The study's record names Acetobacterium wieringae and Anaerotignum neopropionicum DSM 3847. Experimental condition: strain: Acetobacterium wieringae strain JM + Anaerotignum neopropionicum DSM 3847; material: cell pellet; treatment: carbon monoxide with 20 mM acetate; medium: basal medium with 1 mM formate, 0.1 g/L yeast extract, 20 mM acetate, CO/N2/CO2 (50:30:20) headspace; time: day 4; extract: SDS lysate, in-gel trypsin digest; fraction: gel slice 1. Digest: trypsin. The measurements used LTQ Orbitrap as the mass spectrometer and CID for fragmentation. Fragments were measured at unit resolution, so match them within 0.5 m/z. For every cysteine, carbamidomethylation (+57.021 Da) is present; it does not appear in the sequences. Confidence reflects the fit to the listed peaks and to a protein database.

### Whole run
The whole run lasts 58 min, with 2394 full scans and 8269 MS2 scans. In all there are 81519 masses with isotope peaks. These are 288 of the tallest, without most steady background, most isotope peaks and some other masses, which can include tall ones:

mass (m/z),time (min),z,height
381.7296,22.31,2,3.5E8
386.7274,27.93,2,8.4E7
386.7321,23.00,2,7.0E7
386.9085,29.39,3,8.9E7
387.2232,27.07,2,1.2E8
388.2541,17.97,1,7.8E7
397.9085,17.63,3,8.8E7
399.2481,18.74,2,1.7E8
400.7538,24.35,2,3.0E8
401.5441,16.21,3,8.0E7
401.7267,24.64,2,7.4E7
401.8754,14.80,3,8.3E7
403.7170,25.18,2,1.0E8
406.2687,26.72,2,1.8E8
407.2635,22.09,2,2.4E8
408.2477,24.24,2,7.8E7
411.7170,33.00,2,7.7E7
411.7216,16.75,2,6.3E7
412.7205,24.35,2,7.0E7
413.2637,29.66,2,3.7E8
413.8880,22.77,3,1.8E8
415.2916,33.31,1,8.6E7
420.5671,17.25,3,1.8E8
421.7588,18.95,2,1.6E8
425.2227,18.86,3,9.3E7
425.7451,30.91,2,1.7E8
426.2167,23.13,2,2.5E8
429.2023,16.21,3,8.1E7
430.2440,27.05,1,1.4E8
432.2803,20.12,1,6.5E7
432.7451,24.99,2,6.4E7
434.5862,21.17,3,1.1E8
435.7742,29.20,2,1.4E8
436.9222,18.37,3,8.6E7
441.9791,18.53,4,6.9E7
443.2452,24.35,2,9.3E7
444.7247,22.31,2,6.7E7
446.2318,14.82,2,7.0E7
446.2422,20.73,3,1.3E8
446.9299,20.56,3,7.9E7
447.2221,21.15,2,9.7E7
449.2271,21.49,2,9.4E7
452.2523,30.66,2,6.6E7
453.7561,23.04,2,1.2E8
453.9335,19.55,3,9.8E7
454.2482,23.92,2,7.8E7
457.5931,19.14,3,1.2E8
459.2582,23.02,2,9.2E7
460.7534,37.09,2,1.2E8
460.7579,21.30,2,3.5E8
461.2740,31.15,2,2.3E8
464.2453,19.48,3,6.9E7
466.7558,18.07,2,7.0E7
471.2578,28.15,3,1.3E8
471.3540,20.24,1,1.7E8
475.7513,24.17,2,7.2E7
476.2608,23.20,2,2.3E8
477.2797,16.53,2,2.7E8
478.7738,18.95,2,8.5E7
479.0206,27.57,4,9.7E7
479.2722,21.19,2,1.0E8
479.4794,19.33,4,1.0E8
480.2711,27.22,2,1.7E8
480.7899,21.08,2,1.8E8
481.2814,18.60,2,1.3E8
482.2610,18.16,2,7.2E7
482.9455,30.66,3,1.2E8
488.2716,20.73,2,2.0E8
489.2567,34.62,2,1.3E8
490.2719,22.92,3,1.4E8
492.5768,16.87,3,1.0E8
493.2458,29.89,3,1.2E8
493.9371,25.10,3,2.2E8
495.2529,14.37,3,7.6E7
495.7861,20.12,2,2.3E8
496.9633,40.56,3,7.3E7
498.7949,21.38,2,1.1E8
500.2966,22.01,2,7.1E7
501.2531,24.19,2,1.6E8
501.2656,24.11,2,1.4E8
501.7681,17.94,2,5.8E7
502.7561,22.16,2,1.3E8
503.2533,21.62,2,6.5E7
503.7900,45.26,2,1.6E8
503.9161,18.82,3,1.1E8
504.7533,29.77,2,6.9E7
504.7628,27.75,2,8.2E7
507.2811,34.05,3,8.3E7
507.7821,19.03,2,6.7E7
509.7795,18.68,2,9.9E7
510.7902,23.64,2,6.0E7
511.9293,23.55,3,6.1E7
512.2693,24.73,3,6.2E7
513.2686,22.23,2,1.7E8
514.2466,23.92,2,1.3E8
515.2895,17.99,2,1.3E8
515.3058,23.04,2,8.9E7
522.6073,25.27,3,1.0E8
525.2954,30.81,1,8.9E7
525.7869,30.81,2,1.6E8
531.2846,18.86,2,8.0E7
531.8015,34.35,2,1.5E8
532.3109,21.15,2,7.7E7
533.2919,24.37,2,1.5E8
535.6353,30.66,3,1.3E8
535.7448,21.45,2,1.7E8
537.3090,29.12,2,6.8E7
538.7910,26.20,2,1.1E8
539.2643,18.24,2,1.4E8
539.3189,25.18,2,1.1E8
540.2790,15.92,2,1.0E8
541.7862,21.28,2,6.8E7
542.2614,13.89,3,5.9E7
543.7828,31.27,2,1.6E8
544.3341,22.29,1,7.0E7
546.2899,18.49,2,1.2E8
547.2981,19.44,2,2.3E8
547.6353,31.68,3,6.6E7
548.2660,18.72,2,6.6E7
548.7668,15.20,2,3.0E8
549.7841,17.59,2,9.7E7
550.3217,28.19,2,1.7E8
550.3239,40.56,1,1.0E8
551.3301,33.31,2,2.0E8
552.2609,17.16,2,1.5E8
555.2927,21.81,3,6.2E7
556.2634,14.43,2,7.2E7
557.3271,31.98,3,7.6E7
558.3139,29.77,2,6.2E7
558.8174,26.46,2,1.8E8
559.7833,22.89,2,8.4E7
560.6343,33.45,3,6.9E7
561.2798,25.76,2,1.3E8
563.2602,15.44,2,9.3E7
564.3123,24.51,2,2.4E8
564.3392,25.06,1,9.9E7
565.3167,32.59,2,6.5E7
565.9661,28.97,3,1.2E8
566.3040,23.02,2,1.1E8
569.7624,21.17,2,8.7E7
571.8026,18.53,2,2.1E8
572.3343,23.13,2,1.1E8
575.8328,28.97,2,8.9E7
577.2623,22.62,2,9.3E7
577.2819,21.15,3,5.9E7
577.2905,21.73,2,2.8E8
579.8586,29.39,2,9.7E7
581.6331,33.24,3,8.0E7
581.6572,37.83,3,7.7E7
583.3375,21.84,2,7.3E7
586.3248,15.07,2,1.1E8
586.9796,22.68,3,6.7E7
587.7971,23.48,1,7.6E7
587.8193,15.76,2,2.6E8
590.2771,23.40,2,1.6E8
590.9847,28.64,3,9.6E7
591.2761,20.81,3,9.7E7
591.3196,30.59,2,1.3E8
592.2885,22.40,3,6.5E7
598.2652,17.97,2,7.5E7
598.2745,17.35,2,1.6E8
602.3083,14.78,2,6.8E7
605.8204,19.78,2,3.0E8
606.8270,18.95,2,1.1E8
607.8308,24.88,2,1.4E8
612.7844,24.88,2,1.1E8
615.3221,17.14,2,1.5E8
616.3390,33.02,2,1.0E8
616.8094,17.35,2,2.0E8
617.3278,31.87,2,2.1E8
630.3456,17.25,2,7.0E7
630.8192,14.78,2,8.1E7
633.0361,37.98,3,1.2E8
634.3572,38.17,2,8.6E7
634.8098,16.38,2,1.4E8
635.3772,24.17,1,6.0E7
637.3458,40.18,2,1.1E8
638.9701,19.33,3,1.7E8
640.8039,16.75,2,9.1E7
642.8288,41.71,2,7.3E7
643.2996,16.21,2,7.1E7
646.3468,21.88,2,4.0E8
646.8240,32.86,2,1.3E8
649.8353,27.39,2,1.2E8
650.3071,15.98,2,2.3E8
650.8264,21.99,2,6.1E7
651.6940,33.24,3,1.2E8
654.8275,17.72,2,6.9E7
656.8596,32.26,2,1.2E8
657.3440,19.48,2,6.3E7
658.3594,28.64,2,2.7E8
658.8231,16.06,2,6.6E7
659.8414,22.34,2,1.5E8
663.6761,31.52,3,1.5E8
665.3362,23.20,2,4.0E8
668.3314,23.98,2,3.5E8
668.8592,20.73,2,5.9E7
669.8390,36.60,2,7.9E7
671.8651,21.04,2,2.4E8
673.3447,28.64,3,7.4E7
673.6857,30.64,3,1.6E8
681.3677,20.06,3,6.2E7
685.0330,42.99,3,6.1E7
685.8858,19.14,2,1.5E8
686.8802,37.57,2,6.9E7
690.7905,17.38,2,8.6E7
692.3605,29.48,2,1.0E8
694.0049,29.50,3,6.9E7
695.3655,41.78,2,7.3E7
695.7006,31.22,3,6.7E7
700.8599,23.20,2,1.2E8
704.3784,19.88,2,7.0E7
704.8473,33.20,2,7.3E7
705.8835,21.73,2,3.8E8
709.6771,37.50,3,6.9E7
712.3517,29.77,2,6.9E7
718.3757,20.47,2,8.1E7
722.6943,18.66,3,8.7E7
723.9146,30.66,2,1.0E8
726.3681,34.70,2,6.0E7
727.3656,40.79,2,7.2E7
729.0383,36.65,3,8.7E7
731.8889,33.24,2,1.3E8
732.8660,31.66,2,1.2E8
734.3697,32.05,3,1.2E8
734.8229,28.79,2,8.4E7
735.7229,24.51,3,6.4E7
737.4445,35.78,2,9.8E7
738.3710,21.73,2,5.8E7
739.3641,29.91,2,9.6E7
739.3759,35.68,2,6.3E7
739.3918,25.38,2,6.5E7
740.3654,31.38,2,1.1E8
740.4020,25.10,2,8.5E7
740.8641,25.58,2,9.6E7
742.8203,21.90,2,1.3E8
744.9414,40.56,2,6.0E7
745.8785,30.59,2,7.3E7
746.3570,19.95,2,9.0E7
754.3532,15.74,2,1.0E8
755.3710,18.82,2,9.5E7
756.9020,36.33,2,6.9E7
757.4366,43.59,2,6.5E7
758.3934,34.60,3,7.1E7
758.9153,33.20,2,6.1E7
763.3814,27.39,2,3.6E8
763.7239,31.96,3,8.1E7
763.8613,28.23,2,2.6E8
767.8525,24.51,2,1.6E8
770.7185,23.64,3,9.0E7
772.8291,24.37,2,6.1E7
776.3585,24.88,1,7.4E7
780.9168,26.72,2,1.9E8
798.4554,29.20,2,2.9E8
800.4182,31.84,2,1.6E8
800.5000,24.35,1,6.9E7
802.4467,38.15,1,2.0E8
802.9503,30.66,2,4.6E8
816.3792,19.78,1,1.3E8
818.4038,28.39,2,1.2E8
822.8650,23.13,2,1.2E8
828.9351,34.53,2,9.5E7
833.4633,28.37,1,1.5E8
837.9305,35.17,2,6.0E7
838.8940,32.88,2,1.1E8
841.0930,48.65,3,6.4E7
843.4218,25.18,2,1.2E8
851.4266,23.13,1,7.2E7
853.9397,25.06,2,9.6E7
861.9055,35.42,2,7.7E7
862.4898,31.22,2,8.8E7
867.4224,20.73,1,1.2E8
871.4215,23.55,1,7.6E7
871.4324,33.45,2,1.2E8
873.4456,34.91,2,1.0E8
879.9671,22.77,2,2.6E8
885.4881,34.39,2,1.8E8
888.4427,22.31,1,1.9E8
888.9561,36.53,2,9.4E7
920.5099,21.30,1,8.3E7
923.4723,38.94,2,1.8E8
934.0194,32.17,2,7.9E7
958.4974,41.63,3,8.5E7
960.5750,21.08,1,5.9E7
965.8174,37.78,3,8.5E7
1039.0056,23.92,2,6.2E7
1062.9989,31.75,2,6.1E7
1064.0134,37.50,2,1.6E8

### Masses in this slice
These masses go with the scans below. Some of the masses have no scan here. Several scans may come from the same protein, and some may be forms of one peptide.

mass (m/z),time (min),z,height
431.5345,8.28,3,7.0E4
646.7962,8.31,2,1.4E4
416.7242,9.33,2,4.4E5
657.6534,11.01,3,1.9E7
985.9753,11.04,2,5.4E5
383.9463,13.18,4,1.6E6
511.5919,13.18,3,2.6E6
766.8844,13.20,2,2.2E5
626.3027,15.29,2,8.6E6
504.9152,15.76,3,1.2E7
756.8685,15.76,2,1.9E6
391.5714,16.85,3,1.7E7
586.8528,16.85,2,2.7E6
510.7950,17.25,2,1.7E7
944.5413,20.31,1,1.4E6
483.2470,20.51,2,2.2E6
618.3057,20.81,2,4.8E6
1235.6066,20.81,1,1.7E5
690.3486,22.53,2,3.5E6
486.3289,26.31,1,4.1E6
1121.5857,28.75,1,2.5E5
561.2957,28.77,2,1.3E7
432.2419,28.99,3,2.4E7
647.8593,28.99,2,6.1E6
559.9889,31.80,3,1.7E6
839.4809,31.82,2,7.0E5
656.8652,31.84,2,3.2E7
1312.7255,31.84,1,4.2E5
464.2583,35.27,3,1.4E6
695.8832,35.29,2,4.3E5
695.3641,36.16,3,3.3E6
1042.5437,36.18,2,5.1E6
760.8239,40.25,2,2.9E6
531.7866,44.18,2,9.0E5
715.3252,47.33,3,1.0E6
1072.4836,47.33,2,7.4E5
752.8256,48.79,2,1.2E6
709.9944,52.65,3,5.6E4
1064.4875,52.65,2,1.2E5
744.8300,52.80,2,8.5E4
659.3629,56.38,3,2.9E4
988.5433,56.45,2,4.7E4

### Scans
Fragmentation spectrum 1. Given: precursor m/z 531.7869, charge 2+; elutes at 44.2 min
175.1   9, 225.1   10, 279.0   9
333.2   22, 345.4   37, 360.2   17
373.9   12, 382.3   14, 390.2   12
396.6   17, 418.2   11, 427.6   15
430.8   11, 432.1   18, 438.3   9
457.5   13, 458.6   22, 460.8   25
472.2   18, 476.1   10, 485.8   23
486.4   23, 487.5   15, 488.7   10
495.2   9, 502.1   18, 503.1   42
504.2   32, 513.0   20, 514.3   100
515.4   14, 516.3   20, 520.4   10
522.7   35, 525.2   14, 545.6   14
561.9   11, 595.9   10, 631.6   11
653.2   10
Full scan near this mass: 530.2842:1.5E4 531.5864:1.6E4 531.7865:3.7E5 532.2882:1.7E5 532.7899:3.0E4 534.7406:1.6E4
Leading candidate: not identified

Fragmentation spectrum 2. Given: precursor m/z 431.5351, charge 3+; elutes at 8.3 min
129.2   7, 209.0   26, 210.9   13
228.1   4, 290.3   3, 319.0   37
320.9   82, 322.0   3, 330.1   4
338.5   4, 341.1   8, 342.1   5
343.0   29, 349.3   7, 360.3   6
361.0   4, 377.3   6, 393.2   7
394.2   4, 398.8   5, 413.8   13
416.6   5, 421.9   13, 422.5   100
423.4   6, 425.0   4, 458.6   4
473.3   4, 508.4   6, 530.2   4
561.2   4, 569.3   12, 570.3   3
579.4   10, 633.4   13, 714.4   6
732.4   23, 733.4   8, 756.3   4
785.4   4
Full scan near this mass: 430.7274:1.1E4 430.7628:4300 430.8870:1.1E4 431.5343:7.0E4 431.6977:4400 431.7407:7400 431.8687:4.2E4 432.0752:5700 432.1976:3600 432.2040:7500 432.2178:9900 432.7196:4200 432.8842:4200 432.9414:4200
Leading candidate: KQEQEAAMSDR
Reliability: 90%
Assigned peaks:
ion	m/z
y6-NH3	633.4
y5	579.4
y3	377.3
y3-NH3	360.3
y4	508.4
b6	714.4
b7	785.4

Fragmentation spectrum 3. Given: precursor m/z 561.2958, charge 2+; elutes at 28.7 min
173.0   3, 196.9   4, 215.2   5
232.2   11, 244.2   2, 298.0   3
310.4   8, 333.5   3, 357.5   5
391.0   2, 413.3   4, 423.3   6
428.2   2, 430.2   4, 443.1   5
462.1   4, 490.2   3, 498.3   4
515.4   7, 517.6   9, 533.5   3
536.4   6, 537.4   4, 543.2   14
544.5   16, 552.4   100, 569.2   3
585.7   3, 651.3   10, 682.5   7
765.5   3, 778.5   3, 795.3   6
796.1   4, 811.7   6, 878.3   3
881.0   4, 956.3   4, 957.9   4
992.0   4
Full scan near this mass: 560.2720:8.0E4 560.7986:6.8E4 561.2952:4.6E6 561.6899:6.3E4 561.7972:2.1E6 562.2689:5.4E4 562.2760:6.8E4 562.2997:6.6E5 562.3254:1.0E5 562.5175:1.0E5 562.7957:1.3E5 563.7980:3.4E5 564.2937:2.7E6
Leading candidate: QDLNDLIYK
Reliability: 99%
Assigned peaks:
ion	m/z
parent-H2O++	552.4
y5	651.3
b7-NH3	795.3
y3	423.3
y4	536.4
b7-NH3 M+1	796.1
y6	765.5
b5-NH3	569.2
b2	244.2

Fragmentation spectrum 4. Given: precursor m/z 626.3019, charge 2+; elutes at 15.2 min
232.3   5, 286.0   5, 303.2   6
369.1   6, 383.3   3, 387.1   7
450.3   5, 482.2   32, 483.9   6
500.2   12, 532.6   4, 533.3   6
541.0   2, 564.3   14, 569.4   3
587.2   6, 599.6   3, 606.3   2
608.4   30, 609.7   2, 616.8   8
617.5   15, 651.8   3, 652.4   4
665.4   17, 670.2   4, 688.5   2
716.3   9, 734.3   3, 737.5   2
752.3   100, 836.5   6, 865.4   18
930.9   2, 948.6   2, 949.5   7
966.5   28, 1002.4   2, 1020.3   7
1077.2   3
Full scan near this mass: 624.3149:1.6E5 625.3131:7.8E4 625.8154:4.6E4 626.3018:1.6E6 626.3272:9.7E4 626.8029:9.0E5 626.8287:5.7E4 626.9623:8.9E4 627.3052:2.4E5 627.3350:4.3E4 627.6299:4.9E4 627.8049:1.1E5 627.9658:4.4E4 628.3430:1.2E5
Leading candidate: DAVTISTNM(ox)AGR
Reliability: 99%
Assigned peaks:
ion	m/z
y7	752.3
b5-H2O	482.2
y9	966.5
y8	865.4
y6	665.4
parent-H2O++	617.5
y5	564.3
b5	500.2
b10	1020.3
b4	387.1
y3	303.2
b6	587.2
b4-H2O	369.1
y10++	533.3
y9++	483.9
y4	450.3
b3	286.0
y2	232.3
b7-H2O	670.2
y7-H2O	734.3
b7	688.5
b10-H2O	1002.4

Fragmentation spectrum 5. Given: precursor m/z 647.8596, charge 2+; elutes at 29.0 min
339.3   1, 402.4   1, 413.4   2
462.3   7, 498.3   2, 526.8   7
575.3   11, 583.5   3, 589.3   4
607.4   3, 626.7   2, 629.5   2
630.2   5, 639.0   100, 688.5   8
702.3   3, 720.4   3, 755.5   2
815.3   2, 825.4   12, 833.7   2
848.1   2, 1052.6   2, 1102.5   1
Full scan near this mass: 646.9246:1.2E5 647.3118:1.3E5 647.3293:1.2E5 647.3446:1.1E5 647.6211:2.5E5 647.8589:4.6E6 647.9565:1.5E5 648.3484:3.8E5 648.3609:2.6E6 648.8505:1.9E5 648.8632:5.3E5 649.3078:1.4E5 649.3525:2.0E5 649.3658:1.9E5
Leading candidate: ELGGLHILGTER
Reliability: 99%
Assigned peaks:
ion	m/z
parent-H2O++	639.0
y7	825.4
y5	575.3
y6	688.5
y4	462.3
y10++	526.8
b6-H2O	589.3
b7-H2O	702.3
b6	607.4
b7	720.4
y11++	583.5
y9++	498.3

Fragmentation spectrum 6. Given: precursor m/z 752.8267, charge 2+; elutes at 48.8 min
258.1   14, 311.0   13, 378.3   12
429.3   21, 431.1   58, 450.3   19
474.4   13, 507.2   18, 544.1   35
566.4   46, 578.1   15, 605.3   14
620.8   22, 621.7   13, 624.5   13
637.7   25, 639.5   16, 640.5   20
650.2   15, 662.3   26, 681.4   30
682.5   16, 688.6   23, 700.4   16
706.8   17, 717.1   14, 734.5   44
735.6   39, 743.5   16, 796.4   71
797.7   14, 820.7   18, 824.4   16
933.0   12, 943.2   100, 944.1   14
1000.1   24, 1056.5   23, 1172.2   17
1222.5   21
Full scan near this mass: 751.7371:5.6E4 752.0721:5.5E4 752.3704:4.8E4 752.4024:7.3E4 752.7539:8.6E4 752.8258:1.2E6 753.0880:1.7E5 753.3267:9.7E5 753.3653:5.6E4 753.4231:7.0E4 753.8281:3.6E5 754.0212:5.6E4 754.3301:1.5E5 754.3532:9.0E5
Leading candidate: EGFDLFDDMIM(ox)R
Reliability: 85%
Other contenders: EGFDLFDDM(ox)IMR (prob. 15%)
Assigned peaks, assuming the first:
ion	m/z
y6	796.4
b4-H2O	431.1
y4	566.4
y5	681.4
y11++	688.6
y8	1056.5
b7	824.4
y5 M+1	682.5

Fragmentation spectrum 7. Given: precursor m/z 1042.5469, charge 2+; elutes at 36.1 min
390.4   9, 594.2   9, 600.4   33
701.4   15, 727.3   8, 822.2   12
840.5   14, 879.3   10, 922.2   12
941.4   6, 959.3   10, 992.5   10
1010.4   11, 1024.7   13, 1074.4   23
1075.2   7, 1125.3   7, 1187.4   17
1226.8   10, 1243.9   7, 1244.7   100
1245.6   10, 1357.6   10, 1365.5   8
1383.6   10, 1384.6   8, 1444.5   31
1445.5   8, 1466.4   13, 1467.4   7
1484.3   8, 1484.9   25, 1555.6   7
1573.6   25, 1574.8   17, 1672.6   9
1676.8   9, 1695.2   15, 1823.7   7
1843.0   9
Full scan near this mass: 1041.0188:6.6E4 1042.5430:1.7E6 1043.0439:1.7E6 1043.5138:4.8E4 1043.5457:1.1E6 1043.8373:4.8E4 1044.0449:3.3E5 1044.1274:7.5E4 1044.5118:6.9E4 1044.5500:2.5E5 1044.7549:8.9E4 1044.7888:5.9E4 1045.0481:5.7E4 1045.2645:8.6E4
Leading candidate: IQGLVESIGLDEETPIENK
Reliability: 99%
Assigned peaks:
ion	m/z
y11	1244.7
y5	600.4
y13	1444.5
b14	1484.9
y14	1573.6
y9	1074.4
y14 M+1	1574.8
y10	1187.4
y6	701.4
b8	840.5
y17++	922.2
b10	1010.4
y12	1357.6
b13	1383.6
y8	959.3
y11 M+1	1245.6
b10-H2O	992.5
b9-H2O	879.3
y15	1672.6
b16-H2O	1676.8
y3	390.4
y10++	594.2
y17	1843.0
y13 M+1	1445.5
b13-H2O	1365.5
b13 M+1	1384.6
b7	727.3
y14-H2O	1555.6
b11	1125.3
b17	1823.7
y8-H2O	941.4

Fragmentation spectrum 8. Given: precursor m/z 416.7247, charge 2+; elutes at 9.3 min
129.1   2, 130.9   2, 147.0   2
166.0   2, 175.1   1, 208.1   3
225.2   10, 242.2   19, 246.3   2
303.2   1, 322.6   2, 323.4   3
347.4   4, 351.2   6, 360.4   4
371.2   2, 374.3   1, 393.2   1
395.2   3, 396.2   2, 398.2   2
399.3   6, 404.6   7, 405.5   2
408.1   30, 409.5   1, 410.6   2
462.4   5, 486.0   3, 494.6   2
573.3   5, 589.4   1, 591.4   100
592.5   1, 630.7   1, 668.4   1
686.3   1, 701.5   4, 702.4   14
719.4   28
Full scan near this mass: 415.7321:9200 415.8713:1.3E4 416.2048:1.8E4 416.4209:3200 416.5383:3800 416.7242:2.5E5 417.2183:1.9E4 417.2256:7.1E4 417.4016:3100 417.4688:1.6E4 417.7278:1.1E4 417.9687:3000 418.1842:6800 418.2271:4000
Leading candidate: IQEDTVK
Reliability: 99%
Assigned peaks:
ion	m/z
y5	591.4
parent-H2O++	408.1
y6	719.4
b2	242.2
y6-NH3	702.4
b2-NH3	225.2
y5-H2O	573.3
y4	462.4
y6++	360.4
y6-H2O	701.5
y3	347.4
b3	371.2
y1	147.0
y5 M+1	592.5

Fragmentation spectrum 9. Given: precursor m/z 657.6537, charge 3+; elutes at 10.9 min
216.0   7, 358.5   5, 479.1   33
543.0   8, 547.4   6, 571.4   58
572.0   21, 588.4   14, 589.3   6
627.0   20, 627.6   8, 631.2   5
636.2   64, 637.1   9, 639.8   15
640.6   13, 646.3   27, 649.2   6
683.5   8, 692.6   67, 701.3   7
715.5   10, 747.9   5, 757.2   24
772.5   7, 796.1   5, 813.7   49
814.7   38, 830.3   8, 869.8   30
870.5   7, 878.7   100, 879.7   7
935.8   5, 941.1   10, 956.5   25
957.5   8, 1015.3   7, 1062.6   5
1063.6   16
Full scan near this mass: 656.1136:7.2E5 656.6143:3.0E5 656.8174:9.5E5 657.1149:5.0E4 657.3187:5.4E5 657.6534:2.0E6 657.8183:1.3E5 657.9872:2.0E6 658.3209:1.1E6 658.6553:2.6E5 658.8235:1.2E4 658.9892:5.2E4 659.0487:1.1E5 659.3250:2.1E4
Leading candidate: TNENEIEGKPSGPASAQNK
Reliability: 99%
Assigned peaks:
ion	m/z
y17++	878.7
y14++	692.6
y13++	636.2
y12++	571.4
y16++	813.7
y10++	479.1
y17-H2O++	869.8
y10	956.5
y15++	757.2
y13-H2O++	627.0
b5	588.4
y7	715.5
y10 M+1	957.5
y11++	543.0
b7	830.3
b6	701.3
b2	216.0
y8	772.5
b5 M+1	589.3
y5	547.4
y7++	358.5
y18++	935.8

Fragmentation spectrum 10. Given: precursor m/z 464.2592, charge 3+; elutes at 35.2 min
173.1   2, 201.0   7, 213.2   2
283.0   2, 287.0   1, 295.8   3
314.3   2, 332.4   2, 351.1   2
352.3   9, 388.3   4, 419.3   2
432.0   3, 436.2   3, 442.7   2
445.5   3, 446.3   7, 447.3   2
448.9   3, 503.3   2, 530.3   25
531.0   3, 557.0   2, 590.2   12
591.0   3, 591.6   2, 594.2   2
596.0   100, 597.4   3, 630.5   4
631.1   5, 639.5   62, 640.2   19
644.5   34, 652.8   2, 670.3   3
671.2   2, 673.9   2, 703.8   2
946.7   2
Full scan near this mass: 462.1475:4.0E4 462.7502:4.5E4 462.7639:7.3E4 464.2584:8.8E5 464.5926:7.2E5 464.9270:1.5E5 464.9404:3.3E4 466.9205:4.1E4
Leading candidate: LSMLNEISDKLK
Reliability: 99%
Assigned peaks:
ion	m/z
y10++	596.0
y11++	639.5
y9++	530.3
y5	590.2
y6++	352.3
b2	201.0
y11-H2O++	630.5
y3	388.3
y5++	295.8
b6-H2O	670.3
b3-H2O	314.3
y8	946.7
y4	503.3

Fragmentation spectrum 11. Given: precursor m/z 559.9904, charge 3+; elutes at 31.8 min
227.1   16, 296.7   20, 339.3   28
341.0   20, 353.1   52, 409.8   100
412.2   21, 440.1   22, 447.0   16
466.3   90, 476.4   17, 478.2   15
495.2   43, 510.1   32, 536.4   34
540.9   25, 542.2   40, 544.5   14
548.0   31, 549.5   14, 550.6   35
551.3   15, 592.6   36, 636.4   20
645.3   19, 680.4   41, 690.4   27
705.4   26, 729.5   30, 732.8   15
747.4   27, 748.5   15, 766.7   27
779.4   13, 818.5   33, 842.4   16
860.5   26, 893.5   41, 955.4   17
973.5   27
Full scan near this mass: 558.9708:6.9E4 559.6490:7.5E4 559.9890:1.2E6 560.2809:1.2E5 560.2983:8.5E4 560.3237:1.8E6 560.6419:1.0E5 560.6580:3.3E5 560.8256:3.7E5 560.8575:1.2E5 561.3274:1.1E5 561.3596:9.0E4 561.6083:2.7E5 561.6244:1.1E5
Leading candidate: HATGQPILIGTISIEK
Reliability: 99%
Assigned peaks:
ion	m/z
b8++	409.8
b9++	466.3
b7++	353.1
b5	495.2
y11++	592.6
b11-H2O++	536.4
b8	818.5
y9	973.5
y7	747.4
b15++	766.7
y6	690.4
b7	705.4
y8	860.5
b6++	296.7
b13-H2O++	636.4
b13++	645.3
y4	476.4
y7 M+1	748.5
b5-NH3	478.2

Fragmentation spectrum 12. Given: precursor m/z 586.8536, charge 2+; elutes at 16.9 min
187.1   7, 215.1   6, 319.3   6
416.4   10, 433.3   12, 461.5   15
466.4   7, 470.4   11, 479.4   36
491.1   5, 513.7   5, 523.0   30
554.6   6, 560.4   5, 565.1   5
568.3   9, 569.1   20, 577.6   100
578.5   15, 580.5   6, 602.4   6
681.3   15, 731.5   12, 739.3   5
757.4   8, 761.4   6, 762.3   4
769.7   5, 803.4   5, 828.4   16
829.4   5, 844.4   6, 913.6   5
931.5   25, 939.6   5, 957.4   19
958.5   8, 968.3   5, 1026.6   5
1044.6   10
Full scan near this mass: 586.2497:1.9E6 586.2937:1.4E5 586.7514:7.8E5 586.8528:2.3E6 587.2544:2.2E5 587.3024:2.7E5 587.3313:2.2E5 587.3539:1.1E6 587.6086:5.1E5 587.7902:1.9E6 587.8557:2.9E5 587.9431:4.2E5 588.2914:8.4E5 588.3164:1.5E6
Leading candidate: KLSIEADRLK
Reliability: 99%
Assigned peaks:
ion	m/z
parent-H2O++	577.6
y9++	523.0
y8	931.5
y6	731.5
y9	1044.6
y3	416.4
b7	757.4
y8++	466.4
y5	602.4
y7	844.4
b7-H2O	739.3

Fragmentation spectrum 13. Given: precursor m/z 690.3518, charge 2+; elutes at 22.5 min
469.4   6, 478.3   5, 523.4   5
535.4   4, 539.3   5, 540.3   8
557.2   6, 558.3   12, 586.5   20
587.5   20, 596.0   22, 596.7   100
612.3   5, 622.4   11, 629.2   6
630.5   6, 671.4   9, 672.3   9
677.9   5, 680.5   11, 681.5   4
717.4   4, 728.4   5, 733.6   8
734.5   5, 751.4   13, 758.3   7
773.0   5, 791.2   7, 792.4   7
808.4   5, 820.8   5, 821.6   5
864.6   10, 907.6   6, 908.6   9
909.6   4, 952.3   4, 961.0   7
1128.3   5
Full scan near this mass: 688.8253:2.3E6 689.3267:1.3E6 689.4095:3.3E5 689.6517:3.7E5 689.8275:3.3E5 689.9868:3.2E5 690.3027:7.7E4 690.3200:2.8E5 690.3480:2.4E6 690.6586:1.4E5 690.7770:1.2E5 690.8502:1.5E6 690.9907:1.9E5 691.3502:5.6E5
Leading candidate: ASDELLESSTISK
Reliability: 90%
Assigned peaks:
ion	m/z
y7	751.4
y6	622.4
y8	864.6
b7	758.3
b6	629.2
y5	535.4

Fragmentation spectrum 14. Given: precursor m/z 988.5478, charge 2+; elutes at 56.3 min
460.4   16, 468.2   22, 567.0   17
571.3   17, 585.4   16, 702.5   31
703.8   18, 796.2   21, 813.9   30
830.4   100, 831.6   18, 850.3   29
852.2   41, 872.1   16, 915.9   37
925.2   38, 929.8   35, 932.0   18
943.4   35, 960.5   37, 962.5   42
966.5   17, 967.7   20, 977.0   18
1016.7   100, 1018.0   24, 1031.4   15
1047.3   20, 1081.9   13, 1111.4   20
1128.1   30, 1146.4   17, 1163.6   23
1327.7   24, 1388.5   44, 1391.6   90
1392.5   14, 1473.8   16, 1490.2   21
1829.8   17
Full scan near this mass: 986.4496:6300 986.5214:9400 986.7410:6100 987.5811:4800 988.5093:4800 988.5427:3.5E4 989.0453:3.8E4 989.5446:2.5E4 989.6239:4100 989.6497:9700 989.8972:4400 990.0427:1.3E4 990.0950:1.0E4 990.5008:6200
Leading candidate: AVTDVVNNFSVQIESLIK
Reliability: 90%
Assigned peaks:
ion	m/z
y7	830.4
y9	1016.7
y12	1391.6
b9	960.5
b9-NH3	943.4
y8	929.8
y6	702.5
y10	1163.6
b5-H2O	468.2
b10	1047.3
y7 M+1	831.6
b11	1146.4
y5-H2O	571.3
b17	1829.8
y4	460.4
y13-NH3	1473.8
b6	585.4
y12 M+1	1392.5

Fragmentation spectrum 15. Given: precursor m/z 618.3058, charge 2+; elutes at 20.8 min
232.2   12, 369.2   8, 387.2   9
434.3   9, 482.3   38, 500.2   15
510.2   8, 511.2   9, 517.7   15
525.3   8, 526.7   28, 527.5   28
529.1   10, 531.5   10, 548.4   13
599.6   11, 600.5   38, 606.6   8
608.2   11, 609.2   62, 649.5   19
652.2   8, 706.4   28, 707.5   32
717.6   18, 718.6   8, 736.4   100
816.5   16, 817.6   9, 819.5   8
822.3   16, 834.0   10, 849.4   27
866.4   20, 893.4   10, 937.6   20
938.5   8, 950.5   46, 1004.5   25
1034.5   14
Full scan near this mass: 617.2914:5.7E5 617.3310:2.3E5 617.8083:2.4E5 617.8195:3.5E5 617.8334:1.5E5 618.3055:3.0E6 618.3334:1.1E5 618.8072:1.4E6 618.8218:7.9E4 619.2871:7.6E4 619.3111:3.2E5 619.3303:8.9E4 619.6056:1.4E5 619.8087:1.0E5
Against scan 4, the neutral mass is about 15.99 Da lighter. The peaks in common include that scan's b4, b5 and y2. Shifted by that mass: that scan's b10 to 1004.5, y4 to 434.3, y5 to 548.4, y6 to 649.5, y7 to 736.4.
Leading candidate: DAVTISTNMAGR
Reliability: 99%
Assigned peaks:
ion	m/z
y7	736.4
parent-H2O++	609.2
y9	950.5
b5-H2O	482.3
y8	849.4
b10	1004.5
y6	649.5
b5	500.2
y5	548.4
y2	232.2
y4	434.3
b4	387.2
y10++	525.3
b4-H2O	369.2

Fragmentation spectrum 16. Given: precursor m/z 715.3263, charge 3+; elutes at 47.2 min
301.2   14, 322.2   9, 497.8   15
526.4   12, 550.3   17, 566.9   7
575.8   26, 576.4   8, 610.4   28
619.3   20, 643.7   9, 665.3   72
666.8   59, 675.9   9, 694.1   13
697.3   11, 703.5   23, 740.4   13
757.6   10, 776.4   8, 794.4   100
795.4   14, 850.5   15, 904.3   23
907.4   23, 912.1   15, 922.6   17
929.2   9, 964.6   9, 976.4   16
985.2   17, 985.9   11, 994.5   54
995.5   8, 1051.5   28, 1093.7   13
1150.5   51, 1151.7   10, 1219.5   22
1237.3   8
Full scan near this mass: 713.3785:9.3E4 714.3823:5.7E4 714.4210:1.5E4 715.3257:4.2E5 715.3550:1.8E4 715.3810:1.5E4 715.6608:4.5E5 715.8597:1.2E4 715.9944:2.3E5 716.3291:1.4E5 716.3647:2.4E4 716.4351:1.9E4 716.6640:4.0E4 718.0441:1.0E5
Leading candidate: QGDPGSSQFFVSLEDDLM(ox)R
Reliability: 98%
Assigned peaks:
ion	m/z
y6	794.4
y5	665.3
b13-H2O++	666.8
y8	994.5
b11	1150.5
b12-H2O++	610.4
b10	1051.5
b11++	575.8
y7	907.4
b9	904.3
b12++	619.3
y4	550.3
y16++	922.6
b18-H2O++ or y8-H2O	976.4
y8++	497.8
b17++	912.1
y6 M+1	795.4
b3	301.2
b14++ or b8-NH3	740.4
y9	1093.7
b10++	526.4
b13++	675.9
y2	322.2
y6-H2O	776.4
y8 M+1	995.5
b11-H2O++	566.9

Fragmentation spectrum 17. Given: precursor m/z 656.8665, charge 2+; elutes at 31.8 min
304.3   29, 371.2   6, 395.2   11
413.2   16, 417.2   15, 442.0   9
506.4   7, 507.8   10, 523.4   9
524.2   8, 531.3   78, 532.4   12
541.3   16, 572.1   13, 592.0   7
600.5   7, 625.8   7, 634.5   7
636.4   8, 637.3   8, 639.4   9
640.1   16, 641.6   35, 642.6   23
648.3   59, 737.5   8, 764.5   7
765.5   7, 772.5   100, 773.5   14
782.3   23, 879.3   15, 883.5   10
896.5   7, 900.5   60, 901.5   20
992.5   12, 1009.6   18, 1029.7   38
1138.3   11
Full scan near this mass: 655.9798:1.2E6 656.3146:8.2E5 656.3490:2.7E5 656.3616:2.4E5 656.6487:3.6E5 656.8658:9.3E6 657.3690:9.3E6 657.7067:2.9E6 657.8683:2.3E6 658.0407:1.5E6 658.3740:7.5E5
Leading candidate: LGLEQLQNIER
Reliability: 99%
Assigned peaks:
ion	m/z
y6	772.5
y4	531.3
y7	900.5
parent-H2O++	648.3
y8	1029.7
y2	304.3
b7	782.3
y7 M+1	901.5
b9	1009.6
b4	413.2
b5	541.3
y3	417.2
y6 M+1	773.5
y9++	572.1
y4 M+1	532.4
b9-NH3	992.5
b4-H2O	395.2
y7-NH3	883.5
b5-H2O	523.4
b6-H2O	636.4
y8-H2O++	506.4
b8	896.5
b7-H2O	764.5
b7-NH3	765.5
y10++	600.5

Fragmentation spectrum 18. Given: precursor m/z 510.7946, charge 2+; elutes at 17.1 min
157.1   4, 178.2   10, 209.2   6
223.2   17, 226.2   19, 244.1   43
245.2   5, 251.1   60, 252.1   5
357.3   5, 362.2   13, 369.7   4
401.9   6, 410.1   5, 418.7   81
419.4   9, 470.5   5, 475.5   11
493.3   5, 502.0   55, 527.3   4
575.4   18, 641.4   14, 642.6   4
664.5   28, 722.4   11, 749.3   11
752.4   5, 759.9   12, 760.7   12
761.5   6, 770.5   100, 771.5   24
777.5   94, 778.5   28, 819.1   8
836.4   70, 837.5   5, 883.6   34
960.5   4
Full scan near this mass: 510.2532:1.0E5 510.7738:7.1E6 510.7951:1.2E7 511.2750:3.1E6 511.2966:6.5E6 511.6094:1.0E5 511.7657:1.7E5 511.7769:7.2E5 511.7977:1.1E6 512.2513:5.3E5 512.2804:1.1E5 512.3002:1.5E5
Leading candidate: HLEANVLPK
Reliability: 99%
Assigned peaks:
ion	m/z
y7	770.5
b7	777.5
b2	251.1
parent-H2O++	502.0
y2	244.1
y8	883.6
b7 M+1	778.5
b6	664.5
y7 M+1	771.5
y2-H2O or b4++	226.2
a2	223.2
y6	641.4
b3-H2O	362.2
y3	357.3
y7-H2O	752.4

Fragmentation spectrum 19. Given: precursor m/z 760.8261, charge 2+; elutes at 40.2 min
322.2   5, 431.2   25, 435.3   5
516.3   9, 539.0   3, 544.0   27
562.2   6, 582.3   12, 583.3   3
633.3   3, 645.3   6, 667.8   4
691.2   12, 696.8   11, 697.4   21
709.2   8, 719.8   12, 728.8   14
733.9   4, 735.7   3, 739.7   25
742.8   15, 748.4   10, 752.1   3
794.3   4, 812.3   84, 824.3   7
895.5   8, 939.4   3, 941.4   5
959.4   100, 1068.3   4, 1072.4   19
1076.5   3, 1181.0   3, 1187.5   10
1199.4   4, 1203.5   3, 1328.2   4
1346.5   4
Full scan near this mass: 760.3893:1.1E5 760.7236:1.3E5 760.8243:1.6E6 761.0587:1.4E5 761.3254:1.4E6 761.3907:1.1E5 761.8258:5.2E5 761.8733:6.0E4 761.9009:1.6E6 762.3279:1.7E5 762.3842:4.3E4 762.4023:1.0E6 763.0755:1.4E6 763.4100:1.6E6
Relative to scan 6, the neutral mass is about 16.00 Da heavier. Shared peaks include scan 6's b7. Shifted by that mass, divided by the ion's charge: scan 6's y4 to 582.3, y5 to 697.4, y6 to 812.3, y8 to 1072.4, y11++ to 696.8.
Leading candidate: EGFDLFDDM(ox)IM(ox)R
Reliability: 99%
Assigned peaks:
ion	m/z
y7	959.4
y6	812.3
b5-H2O	544.0
b4-H2O	431.2
y5	697.4
y8	1072.4
b6-H2O	691.2
y4	582.3
y11++	696.8
y9	1187.5
b6	709.2
b7	824.3
b5	562.2
y7-H2O	941.4
y3	435.3
y2	322.2
b10	1199.4
y6-H2O	794.3
b11	1346.5
b9-H2O	1068.3
y10++	667.8
y4 M+1	583.3
b8	939.4

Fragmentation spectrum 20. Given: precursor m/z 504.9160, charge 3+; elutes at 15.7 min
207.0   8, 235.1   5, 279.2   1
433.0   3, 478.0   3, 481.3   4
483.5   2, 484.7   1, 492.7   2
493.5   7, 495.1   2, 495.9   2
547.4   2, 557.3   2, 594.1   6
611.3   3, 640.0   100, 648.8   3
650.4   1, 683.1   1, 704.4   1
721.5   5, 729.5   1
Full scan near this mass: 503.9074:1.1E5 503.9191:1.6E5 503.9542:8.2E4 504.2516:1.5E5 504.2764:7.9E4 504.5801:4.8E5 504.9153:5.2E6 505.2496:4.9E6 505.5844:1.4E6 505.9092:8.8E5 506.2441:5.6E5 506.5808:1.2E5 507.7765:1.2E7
Leading candidate: AYGQNDPVKEYTK
Reliability: 90%
Assigned peaks:
ion	m/z
y11++	640.0
a2	207.0
y12++	721.5
b2	235.1
y7++	433.0
y10++	611.3

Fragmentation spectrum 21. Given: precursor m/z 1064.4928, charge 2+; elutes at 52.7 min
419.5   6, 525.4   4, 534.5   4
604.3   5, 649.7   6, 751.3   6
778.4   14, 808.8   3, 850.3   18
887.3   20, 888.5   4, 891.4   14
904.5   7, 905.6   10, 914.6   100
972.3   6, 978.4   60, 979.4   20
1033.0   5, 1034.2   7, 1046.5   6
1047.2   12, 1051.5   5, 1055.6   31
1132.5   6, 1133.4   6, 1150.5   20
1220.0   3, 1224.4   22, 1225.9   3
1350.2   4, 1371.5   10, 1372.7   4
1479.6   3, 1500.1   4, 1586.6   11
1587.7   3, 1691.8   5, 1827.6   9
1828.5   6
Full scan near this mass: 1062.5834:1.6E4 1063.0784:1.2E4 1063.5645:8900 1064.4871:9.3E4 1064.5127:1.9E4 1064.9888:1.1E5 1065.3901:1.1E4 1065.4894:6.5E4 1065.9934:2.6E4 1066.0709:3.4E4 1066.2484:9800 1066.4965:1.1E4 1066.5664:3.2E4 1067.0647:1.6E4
Compared with scan 16, this peptide measures about 15.99 Da lighter. Shared peaks include scan 16's b9, b10 and b11. Moved by the same mass, divided by the ion's charge: that scan's y6 to 778.4, y7 to 891.4, y8 to 978.4, y16++ to 914.6.
Leading candidate: QGDPGSSQFFVSLEDDLMR
Reliability: 99%
Assigned peaks:
ion	m/z
y16++	914.6
y8	978.4
parent-H2O++	1055.6
y10	1224.4
y8 M+1	979.4
b9-NH3	887.3
b11	1150.5
y6	778.4
y7	891.4
y13	1586.6
y11	1371.5
y16-H2O++	905.6
y16	1827.6
b9	904.5
b10-NH3	1034.2
b11-NH3	1133.4
y16 M+1	1828.5
b11-H2O	1132.5
b10	1051.5
b16-H2O	1691.8
b6-NH3	525.4
y13 M+1	1587.7
b14	1479.6

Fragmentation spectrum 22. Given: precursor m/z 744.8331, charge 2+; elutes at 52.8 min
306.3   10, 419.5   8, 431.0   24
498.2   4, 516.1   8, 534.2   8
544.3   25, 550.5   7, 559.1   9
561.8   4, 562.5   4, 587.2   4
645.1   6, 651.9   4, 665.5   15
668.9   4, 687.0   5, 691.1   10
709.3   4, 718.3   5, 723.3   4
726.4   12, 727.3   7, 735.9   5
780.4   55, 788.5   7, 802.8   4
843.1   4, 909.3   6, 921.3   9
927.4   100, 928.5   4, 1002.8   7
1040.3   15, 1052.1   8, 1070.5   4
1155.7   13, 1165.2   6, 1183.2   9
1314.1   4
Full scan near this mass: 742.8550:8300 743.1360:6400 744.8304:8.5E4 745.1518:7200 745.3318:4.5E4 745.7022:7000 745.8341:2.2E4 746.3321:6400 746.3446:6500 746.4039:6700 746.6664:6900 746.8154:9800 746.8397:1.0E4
Compared with scan 6, the neutral mass is about 15.99 Da lighter. Moved by the same mass: scan 6's y4 to 550.5, y5 to 665.5, y6 to 780.4, y8 to 1040.3.
Leading candidate: EGFDLFDDMIMR
Reliability: 99%
Assigned peaks:
ion	m/z
y7	927.4
y6	780.4
b5-H2O	544.3
b4-H2O	431.0
y8	1040.3
y5	665.5
y9	1155.7
y2 or a3	306.3
y3	419.5
a5	534.2
y4	550.5
parent-H2O++	735.9
b6	709.3
b9	1070.5
b5	562.5
y7 M+1	928.5
y10++	651.9

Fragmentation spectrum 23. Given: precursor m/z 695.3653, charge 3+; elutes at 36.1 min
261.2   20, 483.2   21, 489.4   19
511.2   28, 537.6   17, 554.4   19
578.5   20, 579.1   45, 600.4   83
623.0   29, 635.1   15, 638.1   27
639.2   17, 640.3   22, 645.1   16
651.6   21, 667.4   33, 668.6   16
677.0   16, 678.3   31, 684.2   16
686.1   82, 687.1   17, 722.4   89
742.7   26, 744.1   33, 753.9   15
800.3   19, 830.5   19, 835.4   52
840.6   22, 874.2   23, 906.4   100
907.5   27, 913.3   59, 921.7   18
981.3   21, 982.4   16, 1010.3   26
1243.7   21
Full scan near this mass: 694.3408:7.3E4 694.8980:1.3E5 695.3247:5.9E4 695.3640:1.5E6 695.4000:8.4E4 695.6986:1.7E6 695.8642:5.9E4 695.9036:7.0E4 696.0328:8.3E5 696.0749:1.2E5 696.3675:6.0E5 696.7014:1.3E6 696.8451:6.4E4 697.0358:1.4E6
Leading candidate: IQGLVESIGLDEETPIENK
Reliability: 90%
Assigned peaks:
ion	m/z
y5	600.4
y11++	623.0
b5	511.2
b14++	742.7
b8	840.6
b6	640.3
y2	261.2
y7	830.5
b11-H2O++	554.4
y9++	537.6

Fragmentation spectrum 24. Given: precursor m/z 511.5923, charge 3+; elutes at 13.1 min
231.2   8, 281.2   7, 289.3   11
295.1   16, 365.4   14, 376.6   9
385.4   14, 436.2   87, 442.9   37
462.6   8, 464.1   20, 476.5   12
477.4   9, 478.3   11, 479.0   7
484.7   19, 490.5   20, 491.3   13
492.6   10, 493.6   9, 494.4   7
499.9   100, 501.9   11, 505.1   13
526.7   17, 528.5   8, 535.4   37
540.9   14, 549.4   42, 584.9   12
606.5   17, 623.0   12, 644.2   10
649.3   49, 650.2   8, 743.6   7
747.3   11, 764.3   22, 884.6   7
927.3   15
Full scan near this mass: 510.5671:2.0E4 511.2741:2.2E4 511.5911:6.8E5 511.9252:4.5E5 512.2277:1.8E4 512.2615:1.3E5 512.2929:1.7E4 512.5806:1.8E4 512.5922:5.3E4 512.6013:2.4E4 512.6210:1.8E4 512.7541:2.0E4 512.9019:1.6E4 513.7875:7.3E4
Leading candidate: KHVLQYDNVM(ox)NR
Reliability: 99%
Assigned peaks:
ion	m/z
b8++	499.9
y3	436.2
y5	649.3
b9++	549.4
y4	535.4
b7++	442.9
y6	764.3
y7++	464.1
b5	606.5
y7	927.3
b3	365.4
b6++	385.4
b10++	623.0
y9++	584.9
y2	289.3
b4	478.3
y5 M+1	650.2
y8++	528.5
b7	884.6

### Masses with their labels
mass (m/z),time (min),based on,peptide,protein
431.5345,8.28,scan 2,KQEQEAAMSDR,Peptidoglycan DD-metalloendopeptidase family protein (A0A5D0WNI5)
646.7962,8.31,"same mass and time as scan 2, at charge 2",KQEQEAAMSDR,Peptidoglycan DD-metalloendopeptidase family protein (A0A5D0WNI5)
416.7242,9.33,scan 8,IQEDTVK,secA
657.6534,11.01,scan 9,TNENEIEGKPSGPASAQNK,secA
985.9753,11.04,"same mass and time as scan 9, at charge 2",TNENEIEGKPSGPASAQNK,secA
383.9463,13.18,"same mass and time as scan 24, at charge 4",KHVLQYDNVM(ox)NR,secA
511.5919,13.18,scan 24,KHVLQYDNVM(ox)NR,secA
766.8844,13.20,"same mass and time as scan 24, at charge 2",KHVLQYDNVM(ox)NR,secA
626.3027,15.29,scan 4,DAVTISTNM(ox)AGR,secA
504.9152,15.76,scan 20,AYGQNDPVKEYTK,secA
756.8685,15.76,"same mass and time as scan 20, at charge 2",AYGQNDPVKEYTK,secA
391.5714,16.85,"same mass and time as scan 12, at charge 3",KLSIEADRLK,Peptidoglycan DD-metalloendopeptidase family protein (A0A5D0WNI5)
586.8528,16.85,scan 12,KLSIEADRLK,Peptidoglycan DD-metalloendopeptidase family protein (A0A5D0WNI5)
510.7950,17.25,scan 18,HLEANVLPK,secA
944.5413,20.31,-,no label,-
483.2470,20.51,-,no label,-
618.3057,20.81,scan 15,DAVTISTNMAGR,secA
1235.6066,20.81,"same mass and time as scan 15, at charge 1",DAVTISTNMAGR,secA
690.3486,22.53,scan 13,ASDELLESSTISK,Chemotaxis protein (A0A5D0WQ12)
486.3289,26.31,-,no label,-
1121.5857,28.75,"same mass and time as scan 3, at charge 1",QDLNDLIYK,secA
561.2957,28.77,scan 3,QDLNDLIYK,secA
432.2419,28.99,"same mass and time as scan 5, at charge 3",ELGGLHILGTER,secA
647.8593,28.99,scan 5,ELGGLHILGTER,secA
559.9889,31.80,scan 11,HATGQPILIGTISIEK,secA
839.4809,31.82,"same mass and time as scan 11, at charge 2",HATGQPILIGTISIEK,secA
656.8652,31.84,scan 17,LGLEQLQNIER,secA
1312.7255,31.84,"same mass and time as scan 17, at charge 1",LGLEQLQNIER,secA
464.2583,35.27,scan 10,LSMLNEISDKLK,Chemotaxis protein (A0A5D0WQ12)
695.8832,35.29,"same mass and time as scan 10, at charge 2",LSMLNEISDKLK,Chemotaxis protein (A0A5D0WQ12)
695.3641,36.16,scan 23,IQGLVESIGLDEETPIENK,secA
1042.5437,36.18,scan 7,IQGLVESIGLDEETPIENK,secA
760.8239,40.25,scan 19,EGFDLFDDM(ox)IM(ox)R,secA
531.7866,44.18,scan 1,no label,-
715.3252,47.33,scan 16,QGDPGSSQFFVSLEDDLM(ox)R,secA
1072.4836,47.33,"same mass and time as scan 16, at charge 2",QGDPGSSQFFVSLEDDLM(ox)R,secA
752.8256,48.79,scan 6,EGFDLFDDMIM(ox)R (site uncertain),secA
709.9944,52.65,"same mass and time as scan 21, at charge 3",QGDPGSSQFFVSLEDDLMR,secA
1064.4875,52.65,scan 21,QGDPGSSQFFVSLEDDLMR,secA
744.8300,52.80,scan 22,EGFDLFDDMIMR,secA
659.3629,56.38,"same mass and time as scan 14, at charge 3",AVTDVVNNFSVQIESLIK,Chemotaxis protein (A0A5D0WQ12)
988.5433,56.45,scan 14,AVTDVVNNFSVQIESLIK,Chemotaxis protein (A0A5D0WQ12)

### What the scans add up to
- Scans 2 and 12: 2 peptides of Peptidoglycan DD-metalloendopeptidase family protein (FXB42_08485, A0A5D0WNI5). These scans cover residues 103-113 and 170-179 of its 409 residues.
- Scans 3, 4, 5, 6, 7, 8, 9, 11, 15, 16, 17, 18, 19, 20, 21, 22, 23 and 24: 13 peptides of Protein translocase subunit SecA (secA, A0A5D0WNY4). These scans cover residues 399-407, 424-439, 476-487, 499-510, 527-545, 552-570, 592-603, 658-666, 700-710, 739-770 and 797-815 of its 836 residues.
- Scans 10, 13 and 14: 3 peptides of Chemotaxis protein (FXB42_07805, A0A5D0WQ12). These scans cover residues 199-229 and 330-341 of its 352 residues.